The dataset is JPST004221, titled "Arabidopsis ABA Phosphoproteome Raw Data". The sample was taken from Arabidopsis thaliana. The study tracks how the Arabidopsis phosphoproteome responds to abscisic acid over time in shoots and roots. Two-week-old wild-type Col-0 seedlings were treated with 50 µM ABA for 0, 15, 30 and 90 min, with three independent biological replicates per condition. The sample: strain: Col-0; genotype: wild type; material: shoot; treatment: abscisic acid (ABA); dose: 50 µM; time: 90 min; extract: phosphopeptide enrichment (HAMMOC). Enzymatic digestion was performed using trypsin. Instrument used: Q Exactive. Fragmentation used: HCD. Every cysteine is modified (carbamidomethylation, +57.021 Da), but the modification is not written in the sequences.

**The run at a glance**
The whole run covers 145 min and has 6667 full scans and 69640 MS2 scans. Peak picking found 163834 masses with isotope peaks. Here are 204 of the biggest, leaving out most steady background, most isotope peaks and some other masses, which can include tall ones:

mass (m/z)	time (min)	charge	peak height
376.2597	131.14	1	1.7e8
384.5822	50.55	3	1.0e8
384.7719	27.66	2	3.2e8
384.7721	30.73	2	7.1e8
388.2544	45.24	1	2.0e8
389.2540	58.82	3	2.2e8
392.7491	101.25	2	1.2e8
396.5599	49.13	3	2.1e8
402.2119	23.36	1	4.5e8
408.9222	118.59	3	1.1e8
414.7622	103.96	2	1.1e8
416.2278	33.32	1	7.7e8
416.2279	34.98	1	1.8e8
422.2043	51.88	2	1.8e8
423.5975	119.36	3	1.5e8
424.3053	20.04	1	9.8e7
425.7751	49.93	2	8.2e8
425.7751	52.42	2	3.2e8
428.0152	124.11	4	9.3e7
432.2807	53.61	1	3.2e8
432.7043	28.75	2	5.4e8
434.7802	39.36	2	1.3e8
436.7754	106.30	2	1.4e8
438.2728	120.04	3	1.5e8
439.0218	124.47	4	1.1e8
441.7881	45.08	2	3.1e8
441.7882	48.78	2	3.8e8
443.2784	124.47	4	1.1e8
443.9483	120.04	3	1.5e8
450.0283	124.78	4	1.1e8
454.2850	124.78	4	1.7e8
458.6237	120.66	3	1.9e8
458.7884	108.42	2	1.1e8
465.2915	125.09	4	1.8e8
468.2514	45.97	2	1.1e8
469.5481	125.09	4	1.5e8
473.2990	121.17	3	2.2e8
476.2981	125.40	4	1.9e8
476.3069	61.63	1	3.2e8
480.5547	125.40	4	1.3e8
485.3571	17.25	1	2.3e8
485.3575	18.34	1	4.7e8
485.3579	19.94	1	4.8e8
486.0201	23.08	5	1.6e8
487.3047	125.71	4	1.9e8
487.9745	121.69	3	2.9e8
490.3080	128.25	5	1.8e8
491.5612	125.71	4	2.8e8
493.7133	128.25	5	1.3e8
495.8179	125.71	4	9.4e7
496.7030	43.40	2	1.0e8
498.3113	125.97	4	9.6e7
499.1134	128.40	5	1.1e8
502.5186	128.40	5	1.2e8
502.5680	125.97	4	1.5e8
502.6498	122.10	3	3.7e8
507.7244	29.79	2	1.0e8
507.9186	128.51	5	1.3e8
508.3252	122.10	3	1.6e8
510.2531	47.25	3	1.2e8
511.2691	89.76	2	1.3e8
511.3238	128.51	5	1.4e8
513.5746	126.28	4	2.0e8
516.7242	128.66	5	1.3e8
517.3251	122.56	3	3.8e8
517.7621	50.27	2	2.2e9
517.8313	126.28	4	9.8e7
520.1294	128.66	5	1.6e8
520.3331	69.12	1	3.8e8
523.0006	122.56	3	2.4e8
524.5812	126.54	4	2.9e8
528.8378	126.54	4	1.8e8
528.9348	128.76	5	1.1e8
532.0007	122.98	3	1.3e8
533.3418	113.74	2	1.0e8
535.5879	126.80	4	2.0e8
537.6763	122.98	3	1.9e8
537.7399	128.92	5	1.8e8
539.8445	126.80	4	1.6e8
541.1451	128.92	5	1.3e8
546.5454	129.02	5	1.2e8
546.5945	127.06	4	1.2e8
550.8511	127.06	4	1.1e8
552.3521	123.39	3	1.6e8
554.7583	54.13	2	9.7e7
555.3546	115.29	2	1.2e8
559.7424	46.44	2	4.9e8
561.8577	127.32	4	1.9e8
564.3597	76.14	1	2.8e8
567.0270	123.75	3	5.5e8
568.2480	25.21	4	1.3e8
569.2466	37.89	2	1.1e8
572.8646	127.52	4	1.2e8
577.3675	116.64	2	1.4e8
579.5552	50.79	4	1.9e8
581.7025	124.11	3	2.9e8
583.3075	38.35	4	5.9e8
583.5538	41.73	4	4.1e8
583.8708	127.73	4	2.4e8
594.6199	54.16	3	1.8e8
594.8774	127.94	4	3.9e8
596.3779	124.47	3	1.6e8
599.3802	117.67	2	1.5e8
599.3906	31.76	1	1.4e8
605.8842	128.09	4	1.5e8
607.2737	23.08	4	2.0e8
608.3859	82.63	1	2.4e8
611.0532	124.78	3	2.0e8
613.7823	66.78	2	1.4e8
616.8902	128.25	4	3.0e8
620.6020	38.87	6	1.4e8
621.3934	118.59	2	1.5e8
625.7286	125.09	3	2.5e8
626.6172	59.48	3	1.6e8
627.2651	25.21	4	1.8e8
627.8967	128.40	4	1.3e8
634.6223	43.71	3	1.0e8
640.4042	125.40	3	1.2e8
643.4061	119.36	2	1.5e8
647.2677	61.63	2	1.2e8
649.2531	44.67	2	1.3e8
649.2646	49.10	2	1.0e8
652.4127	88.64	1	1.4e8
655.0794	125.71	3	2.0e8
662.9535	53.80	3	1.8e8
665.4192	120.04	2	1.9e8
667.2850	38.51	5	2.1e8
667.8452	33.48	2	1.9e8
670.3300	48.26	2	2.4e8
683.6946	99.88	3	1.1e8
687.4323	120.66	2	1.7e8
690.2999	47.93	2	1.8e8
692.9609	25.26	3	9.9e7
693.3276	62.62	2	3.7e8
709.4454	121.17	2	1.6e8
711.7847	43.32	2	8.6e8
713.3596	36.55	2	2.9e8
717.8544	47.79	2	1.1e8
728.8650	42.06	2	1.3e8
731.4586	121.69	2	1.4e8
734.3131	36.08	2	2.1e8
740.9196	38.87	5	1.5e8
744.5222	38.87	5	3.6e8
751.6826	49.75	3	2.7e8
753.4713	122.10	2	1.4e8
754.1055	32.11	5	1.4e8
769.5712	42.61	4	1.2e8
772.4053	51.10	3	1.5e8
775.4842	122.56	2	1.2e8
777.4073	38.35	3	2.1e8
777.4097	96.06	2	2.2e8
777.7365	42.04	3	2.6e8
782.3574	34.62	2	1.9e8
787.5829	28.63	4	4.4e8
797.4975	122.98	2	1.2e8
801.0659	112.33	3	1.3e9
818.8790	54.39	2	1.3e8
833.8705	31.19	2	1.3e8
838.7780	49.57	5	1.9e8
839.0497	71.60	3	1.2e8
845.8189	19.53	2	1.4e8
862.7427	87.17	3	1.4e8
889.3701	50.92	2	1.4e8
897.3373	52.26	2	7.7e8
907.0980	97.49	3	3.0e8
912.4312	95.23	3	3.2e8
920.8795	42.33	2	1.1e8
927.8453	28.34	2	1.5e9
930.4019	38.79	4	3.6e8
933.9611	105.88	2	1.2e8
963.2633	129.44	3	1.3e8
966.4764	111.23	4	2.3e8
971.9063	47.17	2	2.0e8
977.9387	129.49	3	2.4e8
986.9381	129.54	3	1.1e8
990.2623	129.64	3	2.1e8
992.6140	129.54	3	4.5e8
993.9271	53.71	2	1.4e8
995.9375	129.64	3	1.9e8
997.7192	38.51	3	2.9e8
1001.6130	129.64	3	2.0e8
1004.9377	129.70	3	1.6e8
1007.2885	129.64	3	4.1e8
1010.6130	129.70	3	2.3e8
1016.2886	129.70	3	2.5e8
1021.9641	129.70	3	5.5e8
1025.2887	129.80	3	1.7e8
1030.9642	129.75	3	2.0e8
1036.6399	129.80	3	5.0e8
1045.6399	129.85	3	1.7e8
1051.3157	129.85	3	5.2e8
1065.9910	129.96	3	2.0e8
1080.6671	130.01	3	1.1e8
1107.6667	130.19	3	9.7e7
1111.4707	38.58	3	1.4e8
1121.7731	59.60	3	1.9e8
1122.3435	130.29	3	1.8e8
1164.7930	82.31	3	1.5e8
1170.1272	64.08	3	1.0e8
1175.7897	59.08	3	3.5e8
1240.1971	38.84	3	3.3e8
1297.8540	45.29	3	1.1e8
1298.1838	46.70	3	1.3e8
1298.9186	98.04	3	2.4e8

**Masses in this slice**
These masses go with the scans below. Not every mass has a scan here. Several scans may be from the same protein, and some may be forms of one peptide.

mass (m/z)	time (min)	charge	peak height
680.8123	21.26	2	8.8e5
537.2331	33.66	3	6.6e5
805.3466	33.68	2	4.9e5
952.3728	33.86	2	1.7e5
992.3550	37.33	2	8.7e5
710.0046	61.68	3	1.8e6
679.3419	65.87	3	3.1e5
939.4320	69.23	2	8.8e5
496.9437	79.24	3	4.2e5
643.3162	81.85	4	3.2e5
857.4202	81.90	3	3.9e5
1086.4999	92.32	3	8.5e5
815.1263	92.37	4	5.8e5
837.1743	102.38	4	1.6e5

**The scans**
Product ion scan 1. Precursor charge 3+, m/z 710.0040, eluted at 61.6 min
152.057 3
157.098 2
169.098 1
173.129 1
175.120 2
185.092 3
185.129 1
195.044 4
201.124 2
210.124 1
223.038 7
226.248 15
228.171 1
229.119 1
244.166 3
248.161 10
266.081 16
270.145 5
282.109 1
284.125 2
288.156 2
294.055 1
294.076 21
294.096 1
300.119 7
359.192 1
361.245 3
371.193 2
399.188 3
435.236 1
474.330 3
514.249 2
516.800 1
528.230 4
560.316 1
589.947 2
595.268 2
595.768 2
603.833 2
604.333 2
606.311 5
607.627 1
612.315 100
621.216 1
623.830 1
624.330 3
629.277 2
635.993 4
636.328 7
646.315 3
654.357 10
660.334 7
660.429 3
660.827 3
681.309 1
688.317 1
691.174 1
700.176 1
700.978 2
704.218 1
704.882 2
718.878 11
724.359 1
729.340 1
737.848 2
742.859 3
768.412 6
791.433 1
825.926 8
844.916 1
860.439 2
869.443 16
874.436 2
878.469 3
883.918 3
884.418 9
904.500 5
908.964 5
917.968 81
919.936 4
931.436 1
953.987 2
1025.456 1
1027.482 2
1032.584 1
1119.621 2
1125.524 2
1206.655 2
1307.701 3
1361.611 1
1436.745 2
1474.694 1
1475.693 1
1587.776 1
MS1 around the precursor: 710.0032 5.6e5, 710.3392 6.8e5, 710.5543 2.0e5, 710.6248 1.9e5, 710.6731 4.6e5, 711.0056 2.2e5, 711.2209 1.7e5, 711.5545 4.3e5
Proposed peptides: none found

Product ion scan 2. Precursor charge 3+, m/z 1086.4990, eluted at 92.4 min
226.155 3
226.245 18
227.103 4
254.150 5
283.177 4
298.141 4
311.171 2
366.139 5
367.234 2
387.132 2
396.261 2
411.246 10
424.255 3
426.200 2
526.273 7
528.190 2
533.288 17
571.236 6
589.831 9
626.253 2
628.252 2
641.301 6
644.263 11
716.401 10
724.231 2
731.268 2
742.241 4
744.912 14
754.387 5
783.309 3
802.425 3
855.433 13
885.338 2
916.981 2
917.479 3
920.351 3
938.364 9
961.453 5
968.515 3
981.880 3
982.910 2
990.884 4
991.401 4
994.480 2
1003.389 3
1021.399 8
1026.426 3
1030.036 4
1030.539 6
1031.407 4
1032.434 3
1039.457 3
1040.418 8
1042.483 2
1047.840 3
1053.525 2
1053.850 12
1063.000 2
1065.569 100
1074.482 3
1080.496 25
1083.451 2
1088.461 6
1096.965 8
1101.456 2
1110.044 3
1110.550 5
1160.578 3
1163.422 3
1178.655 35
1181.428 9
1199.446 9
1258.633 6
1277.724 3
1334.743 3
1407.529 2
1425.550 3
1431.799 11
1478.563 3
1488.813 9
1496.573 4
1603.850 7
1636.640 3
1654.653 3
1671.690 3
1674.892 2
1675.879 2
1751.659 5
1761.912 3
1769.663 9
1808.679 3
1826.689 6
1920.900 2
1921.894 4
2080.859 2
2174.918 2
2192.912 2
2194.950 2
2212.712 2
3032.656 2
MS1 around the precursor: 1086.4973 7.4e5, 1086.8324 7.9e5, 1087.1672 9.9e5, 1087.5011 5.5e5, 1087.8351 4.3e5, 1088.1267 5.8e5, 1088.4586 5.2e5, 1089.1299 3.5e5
Proposed peptides:
1. ESDRSS(ph)PVTCPEASADGPGVLPITIDDHVR: possible
2. ES(ph)DRSSPVTCPEASADGPGVLPITIDDHVR: unlikely
3. ESDRS(ph)SPVTCPEASADGPGVLPITIDDHVR: unlikely
These differ only in where the modification sits.
Source protein: GBF-interacting protein 1 N-terminal domain-containing protein (Q9LVK1)
Peaks accounted for, assuming the first: y3 = 411.25, y4 = 526.27, y5 = 641.30, y6 = 754.39, y7 = 855.43, y8 = 968.52, y9 = 1065.57, y9++ = 533.29, y10 = 1178.66, y10++ = 589.83, y11 = 1277.72, y12 = 1334.74, y13 = 1431.80, y13++ = 716.40, y14 = 1488.81, y14++ = 744.91, y15 = 1603.85, y15++ = 802.43, y16 = 1674.89, y17 = 1761.91, y18++ = 916.98, y20++ = 1030.04, y21++ = 1110.04, y22++ = 1160.58, y24++ = 1258.63, b6 = 742.24, b8 = 938.36, b10 = 1199.45, b12 = 1425.55, b13 = 1496.57, b15 = 1654.65, b16 = 1769.66, b16++ = 885.34, b17 = 1826.69, b19++ = 990.88, b20++ = 1040.42, b21 = 2192.91, b21++ = 1096.97, b6-H3PO4 = 644.26, b6-H2O = 724.23, b8-H2O = 920.35, b9-H2O = 1021.40, b10-H3PO4 = 1101.46, b10-H2O = 1181.43, b12-H2O = 1407.53, b13-H2O = 1478.56, b14-H2O++ = 783.31, b15-H2O = 1636.64, b16-H3PO4 = 1671.69, b16-H2O = 1751.66, b17-H2O = 1808.68, b19-H2O++ = 981.88, b20-H2O++ = 1031.41, b21-H2O = 2174.92, b21-NH3++ = 1088.46, p-H3PO4+++ = 1053.85, p-H2O+++ = 1080.50, int. PE = 227.10, int. PGV = 254.15, int. PEA = 298.14, int. GPGV = 311.17, int. PGVL = 367.23, int. CPE = 387.13, int. PEASAD = 571.24, y18++ isotope = 917.48, y20++ isotope = 1030.54, y21++ isotope = 1110.55

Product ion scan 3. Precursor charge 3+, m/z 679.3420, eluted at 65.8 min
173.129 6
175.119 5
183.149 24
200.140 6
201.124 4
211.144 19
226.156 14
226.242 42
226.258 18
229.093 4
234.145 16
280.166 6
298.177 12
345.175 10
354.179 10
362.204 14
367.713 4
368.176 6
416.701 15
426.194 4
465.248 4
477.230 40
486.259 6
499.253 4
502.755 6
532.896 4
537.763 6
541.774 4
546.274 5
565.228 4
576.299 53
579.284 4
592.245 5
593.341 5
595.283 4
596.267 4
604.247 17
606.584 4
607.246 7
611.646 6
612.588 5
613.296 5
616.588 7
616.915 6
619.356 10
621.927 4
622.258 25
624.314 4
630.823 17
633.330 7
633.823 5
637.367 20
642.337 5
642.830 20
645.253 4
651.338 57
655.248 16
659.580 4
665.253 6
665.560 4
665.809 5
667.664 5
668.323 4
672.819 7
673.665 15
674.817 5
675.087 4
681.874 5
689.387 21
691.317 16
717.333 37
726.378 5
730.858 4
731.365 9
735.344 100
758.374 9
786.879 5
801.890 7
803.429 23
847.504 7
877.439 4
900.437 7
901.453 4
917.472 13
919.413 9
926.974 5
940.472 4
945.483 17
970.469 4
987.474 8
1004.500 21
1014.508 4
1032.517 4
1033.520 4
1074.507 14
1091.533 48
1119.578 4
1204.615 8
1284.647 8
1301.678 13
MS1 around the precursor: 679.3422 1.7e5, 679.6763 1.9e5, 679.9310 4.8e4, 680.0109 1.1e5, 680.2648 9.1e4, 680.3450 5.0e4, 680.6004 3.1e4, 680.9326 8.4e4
Proposed peptides:
1. KPS(ph)QTIPLSSNNLVDQSK: confident
Source protein: Phospholipase-like protein (PEARLI 4) family protein (At4g35110, A0A5S9XYT3)
Peaks accounted for: y2 = 234.15, y3 = 362.20, y4 = 477.23, y5 = 576.30, y6 = 689.39, y7 = 803.43, y8 = 917.47, y9 = 1004.50, y9++ = 502.76, y10 = 1091.53, y10++ = 546.27, y11 = 1204.62, y12 = 1301.68, y12++ = 651.34, b2 = 226.16, b5 = 622.26, b6 = 735.34, b6++ = 368.18, b7++ = 416.70, b8 = 945.48, b9 = 1032.52, b13++ = 730.86, y3-NH3 = 345.18, y8-NH3 = 900.44, y9-NH3 = 987.47, y10-NH3 = 1074.51, y10-NH3++ = 537.76, y12-NH3 = 1284.65, y12-H2O++ = 642.34, y12-NH3++ = 642.83, b5-H2O = 604.25, b6-H3PO4 = 637.37, b6-H2O = 717.33, b7-H3PO4++ = 367.71, b8-H3PO4 = 847.50, b9-H2O = 1014.51, b12-NH3++ = 665.81, b13-H3PO4++ = 681.87, p-NH3+++ = 673.67, int. LS-CO = 173.13, int. IP-CO = 183.15, int. LS = 201.12, int. IP = 211.14, int. NN = 229.09, int. PLS-H2O = 280.17, int. PLS = 298.18, int. PLSSN = 499.25, int. PS(ph)QTI = 607.25, int. PLSSNN = 613.30, b9 isotope = 1033.52

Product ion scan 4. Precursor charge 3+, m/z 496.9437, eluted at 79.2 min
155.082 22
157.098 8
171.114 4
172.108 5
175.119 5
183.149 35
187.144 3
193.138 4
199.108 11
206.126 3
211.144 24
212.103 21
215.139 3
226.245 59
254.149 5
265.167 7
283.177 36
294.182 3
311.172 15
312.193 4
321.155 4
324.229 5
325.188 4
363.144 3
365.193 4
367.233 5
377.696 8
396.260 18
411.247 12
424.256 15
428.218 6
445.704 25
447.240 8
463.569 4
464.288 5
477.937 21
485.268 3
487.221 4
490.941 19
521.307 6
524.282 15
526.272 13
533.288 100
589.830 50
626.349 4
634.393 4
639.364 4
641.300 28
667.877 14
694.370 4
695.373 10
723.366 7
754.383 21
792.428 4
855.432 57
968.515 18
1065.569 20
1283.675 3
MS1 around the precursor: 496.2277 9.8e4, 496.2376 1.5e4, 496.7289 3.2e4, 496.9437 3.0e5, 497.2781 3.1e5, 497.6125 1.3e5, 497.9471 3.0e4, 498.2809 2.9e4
Proposed peptides:
1. GPGVLPITIDDHVR: confident
Source protein: GBF-interacting protein 1 N-terminal domain-containing protein (Q9LVK1)
Peaks accounted for: y1 = 175.12, y3 = 411.25, y3++ = 206.13, y4 = 526.27, y5 = 641.30, y5++ = 321.16, y6 = 754.38, y6++ = 377.70, y7 = 855.43, y7++ = 428.22, y8 = 968.52, y9 = 1065.57, y9++ = 533.29, y10++ = 589.83, y11++ = 639.36, y12++ = 667.88, y13+++ = 477.94, b2 = 155.08, b3 = 212.10, b4 = 311.17, b5 = 424.26, b6 = 521.31, b7 = 634.39, y9-H2O++ = 524.28, a4 = 283.18, a5 = 396.26, p-H2O+++ = 490.94, int. GV = 157.10, int. LP-CO = 183.15, int. IT-CO = 187.14, int. LP = 211.14, int. IT = 215.14, int. PGV = 254.15, int. PIT-H2O = 294.18, int. PIT = 312.19, int. LPI = 324.23, int. PGVL = 367.23, int. PGVLP = 464.29

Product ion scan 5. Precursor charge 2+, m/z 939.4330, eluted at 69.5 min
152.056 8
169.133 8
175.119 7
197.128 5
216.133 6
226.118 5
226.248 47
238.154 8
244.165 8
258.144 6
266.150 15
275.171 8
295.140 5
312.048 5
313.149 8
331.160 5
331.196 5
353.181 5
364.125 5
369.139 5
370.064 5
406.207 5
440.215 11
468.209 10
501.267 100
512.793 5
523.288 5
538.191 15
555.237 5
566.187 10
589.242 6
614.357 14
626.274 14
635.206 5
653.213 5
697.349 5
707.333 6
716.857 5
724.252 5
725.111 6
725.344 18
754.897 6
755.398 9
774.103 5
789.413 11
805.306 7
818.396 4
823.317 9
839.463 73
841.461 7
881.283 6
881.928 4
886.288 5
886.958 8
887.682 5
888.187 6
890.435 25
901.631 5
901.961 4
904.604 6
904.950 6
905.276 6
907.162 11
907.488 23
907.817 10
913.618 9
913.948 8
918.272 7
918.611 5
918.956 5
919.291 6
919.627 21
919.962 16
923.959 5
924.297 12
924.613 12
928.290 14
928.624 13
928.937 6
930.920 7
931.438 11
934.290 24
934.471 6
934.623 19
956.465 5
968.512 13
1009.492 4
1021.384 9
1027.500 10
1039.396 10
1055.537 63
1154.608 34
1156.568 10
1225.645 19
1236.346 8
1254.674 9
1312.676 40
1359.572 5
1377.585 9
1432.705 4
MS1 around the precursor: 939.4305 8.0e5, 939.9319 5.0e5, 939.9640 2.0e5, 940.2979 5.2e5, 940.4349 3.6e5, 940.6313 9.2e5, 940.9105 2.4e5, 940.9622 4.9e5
Proposed peptides:
1. SDS(ph)PVSAVSEPQLPEQK: probable
2. S(ph)DSPVSAVSEPQLPEQK: unlikely
These differ only in where the modification sits.
Source protein: GBF-interacting protein 1 N-terminal domain-containing protein (Q9LVK1)
Peaks accounted for, assuming the first: y2 = 275.17, y4 = 501.27, y5 = 614.36, y7 = 839.46, y8 = 968.51, y9 = 1055.54, y10 = 1154.61, y11 = 1225.65, y12 = 1312.68, y14++ = 754.90, b3 = 370.06, b5 = 566.19, b6 = 653.21, b7 = 724.25, b8 = 823.32, b10 = 1039.40, b13 = 1377.59, y2-NH3 = 258.14, y15-H3PO4++ = 789.41, b4-H3PO4 = 369.14, b5-H3PO4 = 468.21, b6-H3PO4 = 555.24, b6-H2O = 635.21, b7-H3PO4 = 626.27, b8-H3PO4 = 725.34, b8-H2O = 805.31, b10-H2O = 1021.38, b13-H2O = 1359.57, a5 = 538.19, p-H3PO4++ = 890.44, p-NH3++ = 930.92, int. PV-CO = 169.13, int. PV = 197.13, int. PQ = 226.12, int. S(ph)PV = 364.13, y14++ isotope = 755.40

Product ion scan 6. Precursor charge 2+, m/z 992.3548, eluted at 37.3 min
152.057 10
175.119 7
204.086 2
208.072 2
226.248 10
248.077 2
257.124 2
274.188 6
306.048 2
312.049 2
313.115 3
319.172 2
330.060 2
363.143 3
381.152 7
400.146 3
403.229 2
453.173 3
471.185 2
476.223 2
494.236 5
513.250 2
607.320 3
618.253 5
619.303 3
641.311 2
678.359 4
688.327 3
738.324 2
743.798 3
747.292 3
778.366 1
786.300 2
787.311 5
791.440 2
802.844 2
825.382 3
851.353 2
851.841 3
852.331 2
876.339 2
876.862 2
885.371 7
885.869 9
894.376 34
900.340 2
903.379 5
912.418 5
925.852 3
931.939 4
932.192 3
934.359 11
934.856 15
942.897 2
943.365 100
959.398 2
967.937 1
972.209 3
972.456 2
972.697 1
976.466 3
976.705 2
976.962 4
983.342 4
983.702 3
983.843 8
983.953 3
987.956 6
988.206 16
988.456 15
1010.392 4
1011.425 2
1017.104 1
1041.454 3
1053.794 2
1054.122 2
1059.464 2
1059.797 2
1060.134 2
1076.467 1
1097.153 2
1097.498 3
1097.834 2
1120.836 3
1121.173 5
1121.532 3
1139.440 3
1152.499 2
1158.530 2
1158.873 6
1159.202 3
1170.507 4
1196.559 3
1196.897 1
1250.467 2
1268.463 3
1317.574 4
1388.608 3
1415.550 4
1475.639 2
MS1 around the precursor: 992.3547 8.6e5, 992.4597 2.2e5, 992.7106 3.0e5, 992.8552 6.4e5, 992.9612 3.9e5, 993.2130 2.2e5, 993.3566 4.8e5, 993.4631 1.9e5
Proposed peptides:
1. NS(ph)ESAFEESHS(ph)SEEVR: probable
2. NS(ph)ESAFEESHSS(ph)EEVR: unlikely
These differ only in where the modification sits.
Source protein: GBF-interacting protein 1 N-terminal domain-containing protein (Q9LVK1)
Peaks accounted for, assuming the first: y1 = 175.12, y2 = 274.19, y3 = 403.23, y5 = 619.30, y6 = 786.30, y8 = 1010.39, y9 = 1139.44, y10 = 1268.46, y11 = 1415.55, y12++ = 743.80, y13++ = 787.31, y14++ = 851.84, y6-H3PO4 = 688.33, y7-H3PO4 = 825.38, y8-H3PO4 = 912.42, y9-H3PO4 = 1041.45, y10-H3PO4 = 1170.51, y10-H2O = 1250.47, y11-H3PO4 = 1317.57, y12-H3PO4 = 1388.61, y13-H3PO4 = 1475.64, y13-H3PO4++ = 738.32, y14-H3PO4++ = 802.84, b3-H3PO4 = 313.12, b4-H3PO4 = 400.15, b5-H3PO4 = 471.19, b6-H3PO4 = 618.25, b7-H3PO4 = 747.29, b8-H3PO4 = 876.34, p-H3PO4++ = 943.37, p-H2O++ = 983.34, p-NH3++ = 983.84

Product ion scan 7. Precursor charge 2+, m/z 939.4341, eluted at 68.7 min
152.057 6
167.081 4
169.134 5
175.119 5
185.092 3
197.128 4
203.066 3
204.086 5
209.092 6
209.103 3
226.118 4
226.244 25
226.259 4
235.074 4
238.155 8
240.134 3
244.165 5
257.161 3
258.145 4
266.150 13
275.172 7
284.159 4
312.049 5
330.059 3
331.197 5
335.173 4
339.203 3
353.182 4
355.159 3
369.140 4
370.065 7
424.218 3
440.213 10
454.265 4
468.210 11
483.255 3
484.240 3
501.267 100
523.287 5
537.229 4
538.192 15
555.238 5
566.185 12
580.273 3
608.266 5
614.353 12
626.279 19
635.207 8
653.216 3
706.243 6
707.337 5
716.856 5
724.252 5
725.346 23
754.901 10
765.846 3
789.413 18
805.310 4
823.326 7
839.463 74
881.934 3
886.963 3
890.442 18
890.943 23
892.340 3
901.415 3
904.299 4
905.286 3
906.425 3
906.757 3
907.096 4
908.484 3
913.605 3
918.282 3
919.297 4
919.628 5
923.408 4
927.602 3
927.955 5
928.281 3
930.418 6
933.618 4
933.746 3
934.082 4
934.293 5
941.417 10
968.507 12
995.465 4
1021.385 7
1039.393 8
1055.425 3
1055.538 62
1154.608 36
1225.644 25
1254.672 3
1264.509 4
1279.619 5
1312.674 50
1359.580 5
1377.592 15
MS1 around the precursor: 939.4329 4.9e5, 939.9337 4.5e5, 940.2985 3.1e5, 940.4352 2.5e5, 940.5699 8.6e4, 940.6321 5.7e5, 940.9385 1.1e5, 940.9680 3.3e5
Same precursor as scan 5. The peaks in common include that scan's y5, y7, y8, y9, y10, y11, y12 and y14++.
Proposed peptides:
1. SDS(ph)PVSAVSEPQLPEQK: confident
Source protein: GBF-interacting protein 1 N-terminal domain-containing protein (Q9LVK1)
Peaks accounted for: y2 = 275.17, y4 = 501.27, y5 = 614.35, y7 = 839.46, y8 = 968.51, y9 = 1055.54, y10 = 1154.61, y11 = 1225.64, y12 = 1312.67, y14++ = 754.90, b2 = 203.07, b3 = 370.07, b5 = 566.19, b6 = 653.22, b7 = 724.25, b8 = 823.33, b10 = 1039.39, b12 = 1264.51, b13 = 1377.59, y2-H2O = 257.16, y2-NH3 = 258.15, y4-H2O = 483.26, y4-NH3 = 484.24, y15-H3PO4++ = 789.41, b4-H3PO4 = 369.14, b5-H3PO4 = 468.21, b6-H3PO4 = 555.24, b6-H2O = 635.21, b7-H3PO4 = 626.28, b7-H2O = 706.24, b8-H3PO4 = 725.35, b8-H2O = 805.31, b9-H2O = 892.34, b10-H3PO4 = 941.42, b10-H2O = 1021.39, b13-H3PO4 = 1279.62, b13-H2O = 1359.58, a5 = 538.19, p-H3PO4++ = 890.44, p-H2O++ = 930.42, int. PV-CO = 169.13, int. PV = 197.13, int. PQ = 226.12, int. PVS-H2O = 266.15, int. PVS = 284.16, int. PQL = 339.20, int. EPQ = 355.16, int. PVSAV = 454.27, p-H3PO4++ isotope = 890.94

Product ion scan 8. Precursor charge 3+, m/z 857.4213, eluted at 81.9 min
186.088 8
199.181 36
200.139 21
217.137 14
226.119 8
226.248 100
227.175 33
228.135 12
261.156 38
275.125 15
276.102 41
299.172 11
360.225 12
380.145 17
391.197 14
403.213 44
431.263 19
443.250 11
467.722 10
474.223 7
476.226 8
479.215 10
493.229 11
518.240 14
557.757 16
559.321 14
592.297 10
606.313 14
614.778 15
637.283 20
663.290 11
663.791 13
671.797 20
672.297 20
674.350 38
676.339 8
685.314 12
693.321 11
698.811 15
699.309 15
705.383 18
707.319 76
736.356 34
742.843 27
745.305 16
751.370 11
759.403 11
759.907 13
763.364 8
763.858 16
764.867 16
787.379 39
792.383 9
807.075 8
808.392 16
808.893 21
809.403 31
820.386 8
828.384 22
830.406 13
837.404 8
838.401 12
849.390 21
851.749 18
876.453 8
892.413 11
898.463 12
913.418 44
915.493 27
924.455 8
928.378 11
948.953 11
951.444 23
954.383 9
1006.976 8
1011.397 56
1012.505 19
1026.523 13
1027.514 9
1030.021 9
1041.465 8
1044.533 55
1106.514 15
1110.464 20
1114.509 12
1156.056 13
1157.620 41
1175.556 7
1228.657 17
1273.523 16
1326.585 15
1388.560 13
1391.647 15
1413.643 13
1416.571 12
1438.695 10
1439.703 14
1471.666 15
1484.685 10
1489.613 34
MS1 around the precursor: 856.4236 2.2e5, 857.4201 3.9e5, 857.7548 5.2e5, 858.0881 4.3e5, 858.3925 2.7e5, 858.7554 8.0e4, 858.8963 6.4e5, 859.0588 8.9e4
Proposed peptides:
1. HHQAYVTNYNNALEQLDQAVNK: confident
Source protein: Superoxide dismutase [Mn] 1, mitochondrial (MSD1, O81235)
Peaks accounted for: y2 = 261.16, y3 = 360.23, y4 = 431.26, y5 = 559.32, y6 = 674.35, y8 = 915.49, y9 = 1044.53, y10 = 1157.62, y11 = 1228.66, b2 = 275.13, b4 = 474.22, b5 = 637.28, b6 = 736.36, b7 = 837.40, b8 = 951.44, b8++ = 476.23, b9 = 1114.51, b9++ = 557.76, b10++ = 614.78, b11++ = 671.80, b12 = 1413.64, b12++ = 707.32, b13++ = 763.86, b14++ = 828.38, b15++ = 892.41, b16++ = 948.95, y8-NH3 = 898.46, y9-H2O = 1026.52, y9-NH3 = 1027.51, y11-NH3++ = 606.31, y13-NH3 = 1439.70, b11-NH3++ = 663.29, b12-NH3++ = 698.81, a7 = 809.40, p-NH3+++ = 851.75, int. NAL = 299.17, b11-NH3++ isotope = 663.79, b11++ isotope = 672.30, b12-NH3++ isotope = 699.31

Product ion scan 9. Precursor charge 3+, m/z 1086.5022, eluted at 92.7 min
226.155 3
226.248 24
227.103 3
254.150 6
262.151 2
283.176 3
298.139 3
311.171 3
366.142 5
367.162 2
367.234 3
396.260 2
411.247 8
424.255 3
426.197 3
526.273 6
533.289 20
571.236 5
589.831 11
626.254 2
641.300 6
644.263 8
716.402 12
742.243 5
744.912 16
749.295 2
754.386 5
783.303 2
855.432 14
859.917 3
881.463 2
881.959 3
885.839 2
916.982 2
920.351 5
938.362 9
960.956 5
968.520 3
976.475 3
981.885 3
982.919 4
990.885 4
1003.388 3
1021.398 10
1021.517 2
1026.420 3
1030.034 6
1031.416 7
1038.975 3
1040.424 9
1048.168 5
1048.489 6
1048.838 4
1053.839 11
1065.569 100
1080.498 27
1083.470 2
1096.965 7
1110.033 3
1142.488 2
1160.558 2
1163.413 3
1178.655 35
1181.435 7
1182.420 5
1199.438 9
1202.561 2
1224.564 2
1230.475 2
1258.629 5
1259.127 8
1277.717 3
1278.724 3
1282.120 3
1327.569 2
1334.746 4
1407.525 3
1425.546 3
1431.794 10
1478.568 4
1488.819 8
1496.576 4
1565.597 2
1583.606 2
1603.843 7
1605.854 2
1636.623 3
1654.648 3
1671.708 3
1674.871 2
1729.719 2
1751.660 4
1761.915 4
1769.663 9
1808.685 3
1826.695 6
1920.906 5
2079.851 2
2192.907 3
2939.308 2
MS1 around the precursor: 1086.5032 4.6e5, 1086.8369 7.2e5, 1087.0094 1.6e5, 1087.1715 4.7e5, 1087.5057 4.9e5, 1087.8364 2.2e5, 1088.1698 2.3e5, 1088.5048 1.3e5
Against scan 4, the neutral mass is about 1768.68 Da heavier. The peaks in common include that scan's y4, y5, y6, y7, y8, y9, y9++ and y10++. Moved by the same mass: that scan's b4 to 2079.85 (b20 here), b5 to 2192.91 (b21 here).
Proposed peptides:
1. ESDRSS(ph)PVTCPEASADGPGVLPITIDDHVR: possible
2. ES(ph)DRSSPVTCPEASADGPGVLPITIDDHVR: unlikely
3. ESDRS(ph)SPVTCPEASADGPGVLPITIDDHVR: unlikely
These differ only in where the modification sits.
Source protein: GBF-interacting protein 1 N-terminal domain-containing protein (Q9LVK1)
Peaks accounted for, assuming the first: y3 = 411.25, y4 = 526.27, y5 = 641.30, y6 = 754.39, y7 = 855.43, y8 = 968.52, y9 = 1065.57, y9++ = 533.29, y10 = 1178.66, y10++ = 589.83, y11 = 1277.72, y12 = 1334.75, y13 = 1431.79, y13++ = 716.40, y14 = 1488.82, y14++ = 744.91, y15 = 1603.84, y16 = 1674.87, y17 = 1761.92, y17++ = 881.46, y18++ = 916.98, y20++ = 1030.03, y21++ = 1110.03, y22++ = 1160.56, y24++ = 1258.63, b6 = 742.24, b8 = 938.36, b10 = 1199.44, b12 = 1425.55, b13 = 1496.58, b14 = 1583.61, b15 = 1654.65, b16 = 1769.66, b17 = 1826.70, b19++ = 990.89, b20 = 2079.85, b20++ = 1040.42, b21 = 2192.91, b21++ = 1096.97, y20-NH3++ = 1021.52, b6-H3PO4 = 644.26, b8-H2O = 920.35, b9-H2O = 1021.40, b10-H2O = 1181.44, b10-NH3 = 1182.42, b12-H3PO4 = 1327.57, b12-H2O = 1407.53, b13-H2O = 1478.57, b14-H2O = 1565.60, b14-H2O++ = 783.30, b15-H2O = 1636.62, b16-H3PO4 = 1671.71, b16-H2O = 1751.66, b17-H2O = 1808.69, b19-H2O++ = 981.89, b20-H2O++ = 1031.42, p-H3PO4+++ = 1053.84, p-H2O+++ = 1080.50, int. PE = 227.10, int. PGV = 254.15, int. PEA = 298.14, int. GPGV = 311.17, int. PGVL = 367.23, int. PEASAD = 571.24, y17++ isotope = 881.96, y24++ isotope = 1259.13, y11 isotope = 1278.72

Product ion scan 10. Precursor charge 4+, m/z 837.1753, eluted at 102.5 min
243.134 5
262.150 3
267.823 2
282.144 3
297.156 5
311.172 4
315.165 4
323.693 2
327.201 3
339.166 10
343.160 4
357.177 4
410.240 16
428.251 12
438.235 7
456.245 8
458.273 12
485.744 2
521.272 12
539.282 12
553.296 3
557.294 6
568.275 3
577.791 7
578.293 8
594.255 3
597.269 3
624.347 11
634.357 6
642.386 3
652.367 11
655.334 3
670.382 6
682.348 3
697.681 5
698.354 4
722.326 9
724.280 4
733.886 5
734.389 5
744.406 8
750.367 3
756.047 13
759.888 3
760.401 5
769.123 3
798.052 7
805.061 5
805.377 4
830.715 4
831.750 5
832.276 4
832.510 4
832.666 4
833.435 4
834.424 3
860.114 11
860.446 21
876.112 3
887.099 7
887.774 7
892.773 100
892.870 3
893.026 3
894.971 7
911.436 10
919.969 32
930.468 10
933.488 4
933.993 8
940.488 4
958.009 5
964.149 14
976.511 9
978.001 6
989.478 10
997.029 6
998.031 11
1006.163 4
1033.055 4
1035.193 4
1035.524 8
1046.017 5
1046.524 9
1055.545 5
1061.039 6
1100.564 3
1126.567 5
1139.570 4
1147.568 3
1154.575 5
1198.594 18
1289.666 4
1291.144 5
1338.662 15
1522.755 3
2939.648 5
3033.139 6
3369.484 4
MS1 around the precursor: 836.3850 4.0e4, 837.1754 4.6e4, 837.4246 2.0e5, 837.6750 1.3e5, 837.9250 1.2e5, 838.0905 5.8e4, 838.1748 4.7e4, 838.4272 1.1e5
Proposed peptides:
1. ELGGVTLPSTNSVLGVYSSSKDPVHVPS(ph)PVSR: probable
Source protein: GBF-interacting protein 1 N-terminal domain-containing protein (Q9LVK1)
Peaks accounted for: y2 = 262.15, y4 = 458.27, y6 = 722.33, y10 = 1154.58, y10++ = 577.79, y16++ = 911.44, y18++ = 989.48, y19++ = 1046.02, y19+++ = 697.68, y25++ = 1338.66, y25+++ = 892.77, y26+++ = 930.47, y27+++ = 964.15, y30+++ = 1035.19, b2 = 243.13, b4 = 357.18, b5 = 456.25, b6 = 557.29, b7 = 670.38, y6-H3PO4 = 624.35, y18-H3PO4++ = 940.49, y19-H3PO4++ = 997.03, y25-H3PO4++ = 1289.67, b3-H2O = 282.14, b4-H2O = 339.17, b5-H2O = 438.24, b6-H2O = 539.28, b7-H2O = 652.37, b12-NH3 = 1139.57, a5 = 428.25, a7 = 642.39, p-H2O++++ = 832.67, int. GGVT = 315.17, int. LGGV = 327.20, y10++ isotope = 578.29, y30+++ isotope = 1035.52, y19++ isotope = 1046.52

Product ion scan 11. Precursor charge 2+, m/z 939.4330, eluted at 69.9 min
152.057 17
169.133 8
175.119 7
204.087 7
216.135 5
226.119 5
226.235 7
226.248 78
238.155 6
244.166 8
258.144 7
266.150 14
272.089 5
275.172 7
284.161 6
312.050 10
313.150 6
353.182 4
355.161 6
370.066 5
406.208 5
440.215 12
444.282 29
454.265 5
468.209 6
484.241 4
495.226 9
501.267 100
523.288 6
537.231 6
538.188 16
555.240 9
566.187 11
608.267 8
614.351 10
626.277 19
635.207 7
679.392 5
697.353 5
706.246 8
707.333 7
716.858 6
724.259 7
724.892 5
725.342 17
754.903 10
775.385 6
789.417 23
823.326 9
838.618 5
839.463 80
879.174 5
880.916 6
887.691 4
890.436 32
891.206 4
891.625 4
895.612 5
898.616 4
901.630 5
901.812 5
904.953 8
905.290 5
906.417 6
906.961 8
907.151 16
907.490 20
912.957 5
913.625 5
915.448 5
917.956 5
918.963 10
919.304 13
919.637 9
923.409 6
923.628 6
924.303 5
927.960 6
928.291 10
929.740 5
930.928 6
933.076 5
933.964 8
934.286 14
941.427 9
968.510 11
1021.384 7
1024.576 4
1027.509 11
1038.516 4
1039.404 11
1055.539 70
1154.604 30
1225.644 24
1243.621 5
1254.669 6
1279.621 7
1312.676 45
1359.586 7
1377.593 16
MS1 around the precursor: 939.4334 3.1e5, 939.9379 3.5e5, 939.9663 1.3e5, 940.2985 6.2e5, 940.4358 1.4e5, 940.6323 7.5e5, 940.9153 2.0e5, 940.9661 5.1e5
The same precursor as scan 5 and at about the same time. Recurring here: that scan's y5, y7, y8, y9, y10, y11, y12 and y14++.
Proposed peptides:
1. SDS(ph)PVSAVSEPQLPEQK: probable
2. S(ph)DSPVSAVSEPQLPEQK: unlikely
These differ only in where the modification sits.
Source protein: GBF-interacting protein 1 N-terminal domain-containing protein (Q9LVK1)
Peaks accounted for, assuming the first: y2 = 275.17, y4 = 501.27, y5 = 614.35, y7 = 839.46, y8 = 968.51, y9 = 1055.54, y10 = 1154.60, y11 = 1225.64, y12 = 1312.68, y14++ = 754.90, b3 = 370.07, b5 = 566.19, b7 = 724.26, b8 = 823.33, b10 = 1039.40, b13 = 1377.59, y2-NH3 = 258.14, y4-NH3 = 484.24, y9-NH3 = 1038.52, y15-H3PO4++ = 789.42, b3-H3PO4 = 272.09, b5-H3PO4 = 468.21, b6-H3PO4 = 555.24, b6-H2O = 635.21, b7-H3PO4 = 626.28, b7-H2O = 706.25, b8-H3PO4 = 725.34, b10-H3PO4 = 941.43, b10-H2O = 1021.38, b13-H3PO4 = 1279.62, b13-H2O = 1359.59, a5 = 538.19, p-H3PO4++ = 890.44, int. PQ = 226.12, int. PVS-H2O = 266.15, int. PVS = 284.16, int. EPQ = 355.16, int. PVSAV = 454.27

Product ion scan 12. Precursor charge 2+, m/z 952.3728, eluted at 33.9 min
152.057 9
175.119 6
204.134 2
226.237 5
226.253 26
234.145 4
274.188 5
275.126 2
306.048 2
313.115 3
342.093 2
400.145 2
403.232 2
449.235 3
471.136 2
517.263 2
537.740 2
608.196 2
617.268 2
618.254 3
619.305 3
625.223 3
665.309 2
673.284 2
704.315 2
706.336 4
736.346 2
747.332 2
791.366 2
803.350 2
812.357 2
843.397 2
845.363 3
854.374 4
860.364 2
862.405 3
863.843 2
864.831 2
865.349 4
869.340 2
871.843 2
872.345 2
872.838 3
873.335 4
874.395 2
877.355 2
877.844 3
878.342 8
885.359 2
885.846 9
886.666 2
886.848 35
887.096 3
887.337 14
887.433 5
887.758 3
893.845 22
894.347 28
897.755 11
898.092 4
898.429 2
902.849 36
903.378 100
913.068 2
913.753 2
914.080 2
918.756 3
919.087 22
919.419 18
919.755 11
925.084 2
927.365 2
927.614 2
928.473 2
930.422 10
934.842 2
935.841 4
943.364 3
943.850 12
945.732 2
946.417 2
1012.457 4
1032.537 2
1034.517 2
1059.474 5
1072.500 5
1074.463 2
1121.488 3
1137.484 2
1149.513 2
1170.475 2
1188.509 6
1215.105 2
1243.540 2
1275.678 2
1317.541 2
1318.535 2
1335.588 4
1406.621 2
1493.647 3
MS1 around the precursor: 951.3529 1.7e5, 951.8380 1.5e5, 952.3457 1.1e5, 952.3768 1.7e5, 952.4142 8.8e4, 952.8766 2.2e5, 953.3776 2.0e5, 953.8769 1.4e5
Relative to scan 6, this peptide measures about 79.96 Da lighter. Shared peaks include scan 6's y1, y2, y3 and y5. Shifted by that mass: that scan's y6 to 706.34, y8 to 930.42, y9 to 1059.47, y10 to 1188.51, y11 to 1335.59.
Proposed peptides:
1. NS(ph)ESAFEESHSSEEVR: confident
Source protein: GBF-interacting protein 1 N-terminal domain-containing protein (Q9LVK1)
Peaks accounted for: y1 = 175.12, y2 = 274.19, y3 = 403.23, y5 = 619.31, y6 = 706.34, y7 = 843.40, y8 = 930.42, y9 = 1059.47, y10 = 1188.51, y11 = 1335.59, y12 = 1406.62, y13 = 1493.65, y13++ = 747.33, y11-NH3 = 1318.54, y14-NH3++ = 803.35, y15-NH3++ = 886.85, b3-H3PO4 = 313.12, b4-H3PO4 = 400.15, b6-H3PO4 = 618.25, p-H3PO4++ = 903.38, p-H2O++ = 943.36, p-NH3++ = 943.85

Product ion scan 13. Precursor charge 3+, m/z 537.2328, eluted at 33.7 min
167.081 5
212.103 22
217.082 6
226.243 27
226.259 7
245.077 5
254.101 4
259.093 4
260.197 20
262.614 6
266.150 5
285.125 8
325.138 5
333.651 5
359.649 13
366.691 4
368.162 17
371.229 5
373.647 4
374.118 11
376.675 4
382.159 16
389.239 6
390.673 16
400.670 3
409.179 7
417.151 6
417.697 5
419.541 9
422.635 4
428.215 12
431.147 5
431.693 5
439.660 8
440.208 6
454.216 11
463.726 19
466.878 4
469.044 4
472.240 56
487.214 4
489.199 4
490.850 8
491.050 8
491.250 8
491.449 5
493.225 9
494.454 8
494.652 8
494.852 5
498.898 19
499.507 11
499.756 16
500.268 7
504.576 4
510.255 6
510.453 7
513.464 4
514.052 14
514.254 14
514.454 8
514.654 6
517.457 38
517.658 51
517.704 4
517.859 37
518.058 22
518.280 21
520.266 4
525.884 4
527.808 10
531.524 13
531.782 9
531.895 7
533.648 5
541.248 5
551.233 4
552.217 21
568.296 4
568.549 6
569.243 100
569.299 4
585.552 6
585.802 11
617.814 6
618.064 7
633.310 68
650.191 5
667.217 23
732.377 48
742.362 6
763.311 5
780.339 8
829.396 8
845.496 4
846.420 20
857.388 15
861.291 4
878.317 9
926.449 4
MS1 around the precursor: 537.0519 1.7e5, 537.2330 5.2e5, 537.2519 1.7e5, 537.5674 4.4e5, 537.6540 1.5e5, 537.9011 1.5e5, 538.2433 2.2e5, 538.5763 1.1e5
Proposed peptides:
1. DNRS(ph)NPNVDEELK: confident
Source protein: GBF-interacting protein 1 N-terminal domain-containing protein (Q9LVK1)
Peaks accounted for: y2 = 260.20, y3 = 389.24, y4 = 518.28, y5 = 633.31, y6 = 732.38, y6++ = 366.69, y7 = 846.42, y8++ = 472.24, b5 = 667.22, b7 = 878.32, b7++ = 439.66, b8++ = 489.20, y3-H2O = 371.23, y4-H2O = 500.27, y7-NH3 = 829.40, y8-NH3 = 926.45, y8-NH3++ = 463.73, b3-H2O = 368.16, b5-H3PO4 = 569.24, b5-NH3 = 650.19, b5-H3PO4++ = 285.13, b6-H3PO4++ = 333.65, b7-H3PO4 = 780.34, b7-NH3 = 861.29, b7-H3PO4++ = 390.67, b7-NH3++ = 431.15, b8-H3PO4++ = 440.21, p-H3PO4+++ = 504.58, int. NP = 212.10, int. DE-CO = 217.08, int. DE = 245.08, int. EE = 259.09, int. DEE = 374.12

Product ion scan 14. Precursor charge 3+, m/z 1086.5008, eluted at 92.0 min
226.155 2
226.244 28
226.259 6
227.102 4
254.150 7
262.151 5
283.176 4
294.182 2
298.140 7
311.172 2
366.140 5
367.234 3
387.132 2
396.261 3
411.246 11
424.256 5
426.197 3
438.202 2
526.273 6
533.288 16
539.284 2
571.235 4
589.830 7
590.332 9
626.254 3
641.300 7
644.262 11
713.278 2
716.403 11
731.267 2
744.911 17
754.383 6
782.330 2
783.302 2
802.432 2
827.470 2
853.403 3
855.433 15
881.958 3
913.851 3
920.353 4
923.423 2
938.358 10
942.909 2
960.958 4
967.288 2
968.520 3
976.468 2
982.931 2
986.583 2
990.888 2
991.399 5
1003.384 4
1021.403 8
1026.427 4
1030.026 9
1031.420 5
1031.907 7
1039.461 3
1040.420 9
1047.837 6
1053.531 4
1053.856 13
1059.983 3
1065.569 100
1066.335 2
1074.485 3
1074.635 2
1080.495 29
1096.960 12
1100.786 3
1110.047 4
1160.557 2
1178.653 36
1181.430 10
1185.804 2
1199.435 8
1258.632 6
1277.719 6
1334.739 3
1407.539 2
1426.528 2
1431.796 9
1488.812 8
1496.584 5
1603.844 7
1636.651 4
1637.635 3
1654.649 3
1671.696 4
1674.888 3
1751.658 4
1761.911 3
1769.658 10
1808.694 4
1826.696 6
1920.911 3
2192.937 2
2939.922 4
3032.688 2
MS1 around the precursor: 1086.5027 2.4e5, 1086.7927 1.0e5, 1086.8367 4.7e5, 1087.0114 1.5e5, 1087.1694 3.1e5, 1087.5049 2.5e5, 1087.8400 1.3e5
Relative to scan 4, this peptide measures about 1768.67 Da heavier. The peaks in common include scan 4's y4, y5, y6, y7, y8, y9, y9++ and y10++. Moved by the same mass: that scan's b5 to 2192.94 (b21 here).
Proposed peptides:
1. ESDRSS(ph)PVTCPEASADGPGVLPITIDDHVR: likely
2. ES(ph)DRSSPVTCPEASADGPGVLPITIDDHVR: unlikely
3. ESDRS(ph)SPVTCPEASADGPGVLPITIDDHVR: unlikely
These differ only in where the modification sits.
Source protein: GBF-interacting protein 1 N-terminal domain-containing protein (Q9LVK1)
Peaks accounted for, assuming the first: y3 = 411.25, y4 = 526.27, y5 = 641.30, y6 = 754.38, y7 = 855.43, y8 = 968.52, y9 = 1065.57, y9++ = 533.29, y10 = 1178.65, y10++ = 589.83, y11 = 1277.72, y12 = 1334.74, y13 = 1431.80, y13++ = 716.40, y14 = 1488.81, y14++ = 744.91, y15 = 1603.84, y15++ = 802.43, y16 = 1674.89, y17 = 1761.91, y20++ = 1030.03, y21++ = 1110.05, y22++ = 1160.56, y24++ = 1258.63, b8 = 938.36, b10 = 1199.44, b12++ = 713.28, b13 = 1496.58, b15 = 1654.65, b16 = 1769.66, b17 = 1826.70, b17++ = 913.85, b19++ = 990.89, b20++ = 1040.42, b21 = 2192.94, b21++ = 1096.96, b6-H3PO4 = 644.26, b8-H2O = 920.35, b9-H2O = 1021.40, b10-H2O = 1181.43, b12-H2O = 1407.54, b14-H2O++ = 783.30, b15-H2O = 1636.65, b15-NH3 = 1637.64, b16-H3PO4 = 1671.70, b16-H2O = 1751.66, b17-H2O = 1808.69, b20-H2O++ = 1031.42, b20-NH3++ = 1031.91, p-H2O+++ = 1080.50, int. PE = 227.10, int. PGV = 254.15, int. PEA = 298.14, int. GPGV = 311.17, int. PGVL = 367.23, int. CPE = 387.13, int. PEASAD = 571.24, y10++ isotope = 590.33

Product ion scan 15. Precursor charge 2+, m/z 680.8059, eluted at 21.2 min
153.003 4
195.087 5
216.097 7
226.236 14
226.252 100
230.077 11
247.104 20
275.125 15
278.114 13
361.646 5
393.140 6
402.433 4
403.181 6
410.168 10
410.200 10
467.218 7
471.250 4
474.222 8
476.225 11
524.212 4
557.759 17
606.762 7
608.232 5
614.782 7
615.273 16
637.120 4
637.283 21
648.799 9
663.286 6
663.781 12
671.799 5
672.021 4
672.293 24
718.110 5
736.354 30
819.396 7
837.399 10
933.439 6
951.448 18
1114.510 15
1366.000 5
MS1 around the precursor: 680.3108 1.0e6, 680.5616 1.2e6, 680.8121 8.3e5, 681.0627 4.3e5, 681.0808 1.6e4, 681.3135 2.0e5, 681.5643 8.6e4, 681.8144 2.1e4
Against scan 8, the neutral mass is about 1209.64 Da lighter. The peaks in common include scan 8's b5, b6, b7, b8, b8++, b9, b9++ and b10++.
Proposed peptides:
1. HHQAYVTNYNN: confident
Source protein: Superoxide dismutase [Mn] 1, mitochondrial (MSD1, O81235)
Peaks accounted for: y2 = 247.10, y3 = 410.17, y4 = 524.21, b2 = 275.13, b3 = 403.18, b4 = 474.22, b5 = 637.28, b6 = 736.35, b7 = 837.40, b8 = 951.45, b8++ = 476.23, b9 = 1114.51, b9++ = 557.76, b10++ = 614.78, y2-NH3 = 230.08, y3-NH3 = 393.14, y5-NH3 = 608.23, b7-H2O = 819.40, b7-H2O++ = 410.20, b8-H2O = 933.44, b8-H2O++ = 467.22, p-H2O++ = 671.80, p-NH3++ = 672.29, int. TN = 216.10, int. NY = 278.11

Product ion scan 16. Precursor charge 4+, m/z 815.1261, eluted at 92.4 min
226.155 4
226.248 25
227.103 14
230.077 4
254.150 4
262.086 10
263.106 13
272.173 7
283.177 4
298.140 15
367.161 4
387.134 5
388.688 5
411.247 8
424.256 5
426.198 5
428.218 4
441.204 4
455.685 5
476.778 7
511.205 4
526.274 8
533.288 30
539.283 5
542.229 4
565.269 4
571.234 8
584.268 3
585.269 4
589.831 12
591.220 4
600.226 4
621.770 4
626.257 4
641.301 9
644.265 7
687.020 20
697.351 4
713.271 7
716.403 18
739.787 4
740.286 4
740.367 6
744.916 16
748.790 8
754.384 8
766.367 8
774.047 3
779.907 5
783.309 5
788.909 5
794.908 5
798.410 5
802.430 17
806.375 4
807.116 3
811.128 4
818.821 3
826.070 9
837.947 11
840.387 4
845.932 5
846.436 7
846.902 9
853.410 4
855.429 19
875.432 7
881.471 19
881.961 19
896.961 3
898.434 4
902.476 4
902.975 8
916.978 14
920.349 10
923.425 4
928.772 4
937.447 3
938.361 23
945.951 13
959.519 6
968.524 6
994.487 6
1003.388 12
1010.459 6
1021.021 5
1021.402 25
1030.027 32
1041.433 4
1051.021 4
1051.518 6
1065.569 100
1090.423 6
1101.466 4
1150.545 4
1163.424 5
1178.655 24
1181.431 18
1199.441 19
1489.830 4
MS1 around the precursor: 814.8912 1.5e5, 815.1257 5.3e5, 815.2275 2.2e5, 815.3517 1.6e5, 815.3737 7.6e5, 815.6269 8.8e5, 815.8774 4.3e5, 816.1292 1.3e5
Relative to scan 4, this peptide measures about 1768.67 Da heavier. Shared peaks include that scan's y5, y6, y7, y7++, y8, y9, y9++ and y10++.
Proposed peptides:
1. ESDRSS(ph)PVTCPEASADGPGVLPITIDDHVR: likely
2. ESDRS(ph)SPVTCPEASADGPGVLPITIDDHVR: unlikely
3. ES(ph)DRSSPVTCPEASADGPGVLPITIDDHVR: unlikely
These differ only in where the modification sits.
Source protein: GBF-interacting protein 1 N-terminal domain-containing protein (Q9LVK1)
Peaks accounted for, assuming the first: y3 = 411.25, y4 = 526.27, y5 = 641.30, y6 = 754.38, y7 = 855.43, y7++ = 428.22, y8 = 968.52, y9 = 1065.57, y9++ = 533.29, y10 = 1178.66, y10++ = 589.83, y13++ = 716.40, y14++ = 744.92, y15++ = 802.43, y16++ = 837.95, y17++ = 881.47, y18++ = 916.98, y20++ = 1030.03, y20+++ = 687.02, y21+++ = 740.37, y22+++ = 774.05, b8 = 938.36, b10 = 1199.44, b10++ = 600.23, b12++ = 713.27, b13++ = 748.79, y20-H2O++ = 1021.02, b6-H3PO4 = 644.27, b8-H3PO4 = 840.39, b8-H2O = 920.35, b9-H2O = 1021.40, b9-H2O++ = 511.21, b10-H3PO4 = 1101.47, b10-H2O = 1181.43, b10-H2O++ = 591.22, b13-H2O++ = 739.79, b14-H2O++ = 783.31, b15-H2O++ = 818.82, int. PE = 227.10, int. PGV = 254.15, int. TC = 262.09, int. PEA = 298.14, int. CPE = 387.13, int. PEASAD = 571.23, b13-H2O++ isotope = 740.29

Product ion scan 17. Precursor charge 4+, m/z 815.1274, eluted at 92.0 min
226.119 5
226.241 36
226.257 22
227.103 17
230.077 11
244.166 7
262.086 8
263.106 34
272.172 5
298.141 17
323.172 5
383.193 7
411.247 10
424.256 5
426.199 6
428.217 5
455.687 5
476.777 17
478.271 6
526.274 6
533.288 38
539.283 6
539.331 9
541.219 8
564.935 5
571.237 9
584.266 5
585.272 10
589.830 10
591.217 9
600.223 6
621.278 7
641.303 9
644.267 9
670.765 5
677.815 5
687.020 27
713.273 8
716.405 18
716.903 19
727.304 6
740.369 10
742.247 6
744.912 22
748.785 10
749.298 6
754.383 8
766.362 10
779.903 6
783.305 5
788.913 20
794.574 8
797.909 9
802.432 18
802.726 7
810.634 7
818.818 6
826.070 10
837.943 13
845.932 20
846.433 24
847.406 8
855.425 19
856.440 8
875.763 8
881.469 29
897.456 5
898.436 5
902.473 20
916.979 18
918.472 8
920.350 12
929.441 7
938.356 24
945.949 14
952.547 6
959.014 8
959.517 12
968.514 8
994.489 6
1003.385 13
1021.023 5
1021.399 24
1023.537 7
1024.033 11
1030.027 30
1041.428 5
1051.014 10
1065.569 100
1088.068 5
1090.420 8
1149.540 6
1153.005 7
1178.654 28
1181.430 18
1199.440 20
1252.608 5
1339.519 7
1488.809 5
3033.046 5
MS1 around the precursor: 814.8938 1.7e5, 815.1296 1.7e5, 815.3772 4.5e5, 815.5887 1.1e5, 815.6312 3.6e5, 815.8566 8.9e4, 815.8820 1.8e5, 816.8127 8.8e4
Relative to scan 4, this peptide measures about 1768.67 Da heavier. Shared peaks include that scan's y5, y6, y7, y7++, y8, y9, y9++ and y10++.
Proposed peptides:
1. ESDRSS(ph)PVTCPEASADGPGVLPITIDDHVR: likely
2. ES(ph)DRSSPVTCPEASADGPGVLPITIDDHVR: unlikely
3. ESDRS(ph)SPVTCPEASADGPGVLPITIDDHVR: unlikely
These differ only in where the modification sits.
Source protein: GBF-interacting protein 1 N-terminal domain-containing protein (Q9LVK1)
Peaks accounted for, assuming the first: y3 = 411.25, y4 = 526.27, y5 = 641.30, y6 = 754.38, y7 = 855.43, y7++ = 428.22, y8 = 968.51, y9 = 1065.57, y9++ = 533.29, y10 = 1178.65, y10++ = 589.83, y13++ = 716.41, y14 = 1488.81, y14++ = 744.91, y15++ = 802.43, y16++ = 837.94, y17++ = 881.47, y18++ = 916.98, y20++ = 1030.03, y20+++ = 687.02, y21+++ = 740.37, b6 = 742.25, b8 = 938.36, b10 = 1199.44, b10++ = 600.22, b12++ = 713.27, b13++ = 748.79, y20-H2O++ = 1021.02, b6-H3PO4 = 644.27, b8-H2O = 920.35, b9-H2O = 1021.40, b10-H2O = 1181.43, b10-H2O++ = 591.22, b14-H2O++ = 783.31, b15-H2O++ = 818.82, int. PE = 227.10, int. TC = 262.09, int. PEA = 298.14, int. PEASAD = 571.24, y13++ isotope = 716.90

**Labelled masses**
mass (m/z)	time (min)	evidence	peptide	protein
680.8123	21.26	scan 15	HHQAYVTNYNN	MSD1
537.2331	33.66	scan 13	DNRS(ph)NPNVDEELK	GBF-interacting protein 1 N-terminal domain-containing protein (Q9LVK1)
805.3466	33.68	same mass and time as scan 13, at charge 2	DNRS(ph)NPNVDEELK	GBF-interacting protein 1 N-terminal domain-containing protein (Q9LVK1)
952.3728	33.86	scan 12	NS(ph)ESAFEESHSSEEVR	GBF-interacting protein 1 N-terminal domain-containing protein (Q9LVK1)
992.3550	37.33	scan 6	NS(ph)ESAFEESHS(ph)SEEVR (site uncertain)	GBF-interacting protein 1 N-terminal domain-containing protein (Q9LVK1)
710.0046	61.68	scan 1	unknown	-
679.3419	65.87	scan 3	KPS(ph)QTIPLSSNNLVDQSK	Phospholipase-like protein (PEARLI 4) family protein (A0A5S9XYT3)
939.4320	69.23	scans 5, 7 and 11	SDS(ph)PVSAVSEPQLPEQK	GBF-interacting protein 1 N-terminal domain-containing protein (Q9LVK1)
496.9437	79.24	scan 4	GPGVLPITIDDHVR	GBF-interacting protein 1 N-terminal domain-containing protein (Q9LVK1)
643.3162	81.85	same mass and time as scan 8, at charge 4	HHQAYVTNYNNALEQLDQAVNK	MSD1
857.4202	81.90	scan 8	HHQAYVTNYNNALEQLDQAVNK	MSD1
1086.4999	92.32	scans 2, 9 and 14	ESDRSS(ph)PVTCPEASADGPGVLPITIDDHVR (site uncertain)	GBF-interacting protein 1 N-terminal domain-containing protein (Q9LVK1)
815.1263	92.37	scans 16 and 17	ESDRSS(ph)PVTCPEASADGPGVLPITIDDHVR (site uncertain)	GBF-interacting protein 1 N-terminal domain-containing protein (Q9LVK1)
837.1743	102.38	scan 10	ELGGVTLPSTNSVLGVYSSSKDPVHVPS(ph)PVSR	GBF-interacting protein 1 N-terminal domain-containing protein (Q9LVK1)

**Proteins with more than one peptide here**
- Scans 2, 4, 5, 6, 7, 9, 10, 11, 12, 13, 14, 16 and 17: 6 peptides of GBF-interacting protein 1 N-terminal domain-containing protein (Q9LVK1). These scans cover residues 142-154, 219-250, 445-490 and 494-510 of its 870 residues.
- Scans 8 and 15: 2 peptides of Superoxide dismutase [Mn] 1, mitochondrial (MSD1, O81235). These scans cover residues 59-80 of its 231 residues.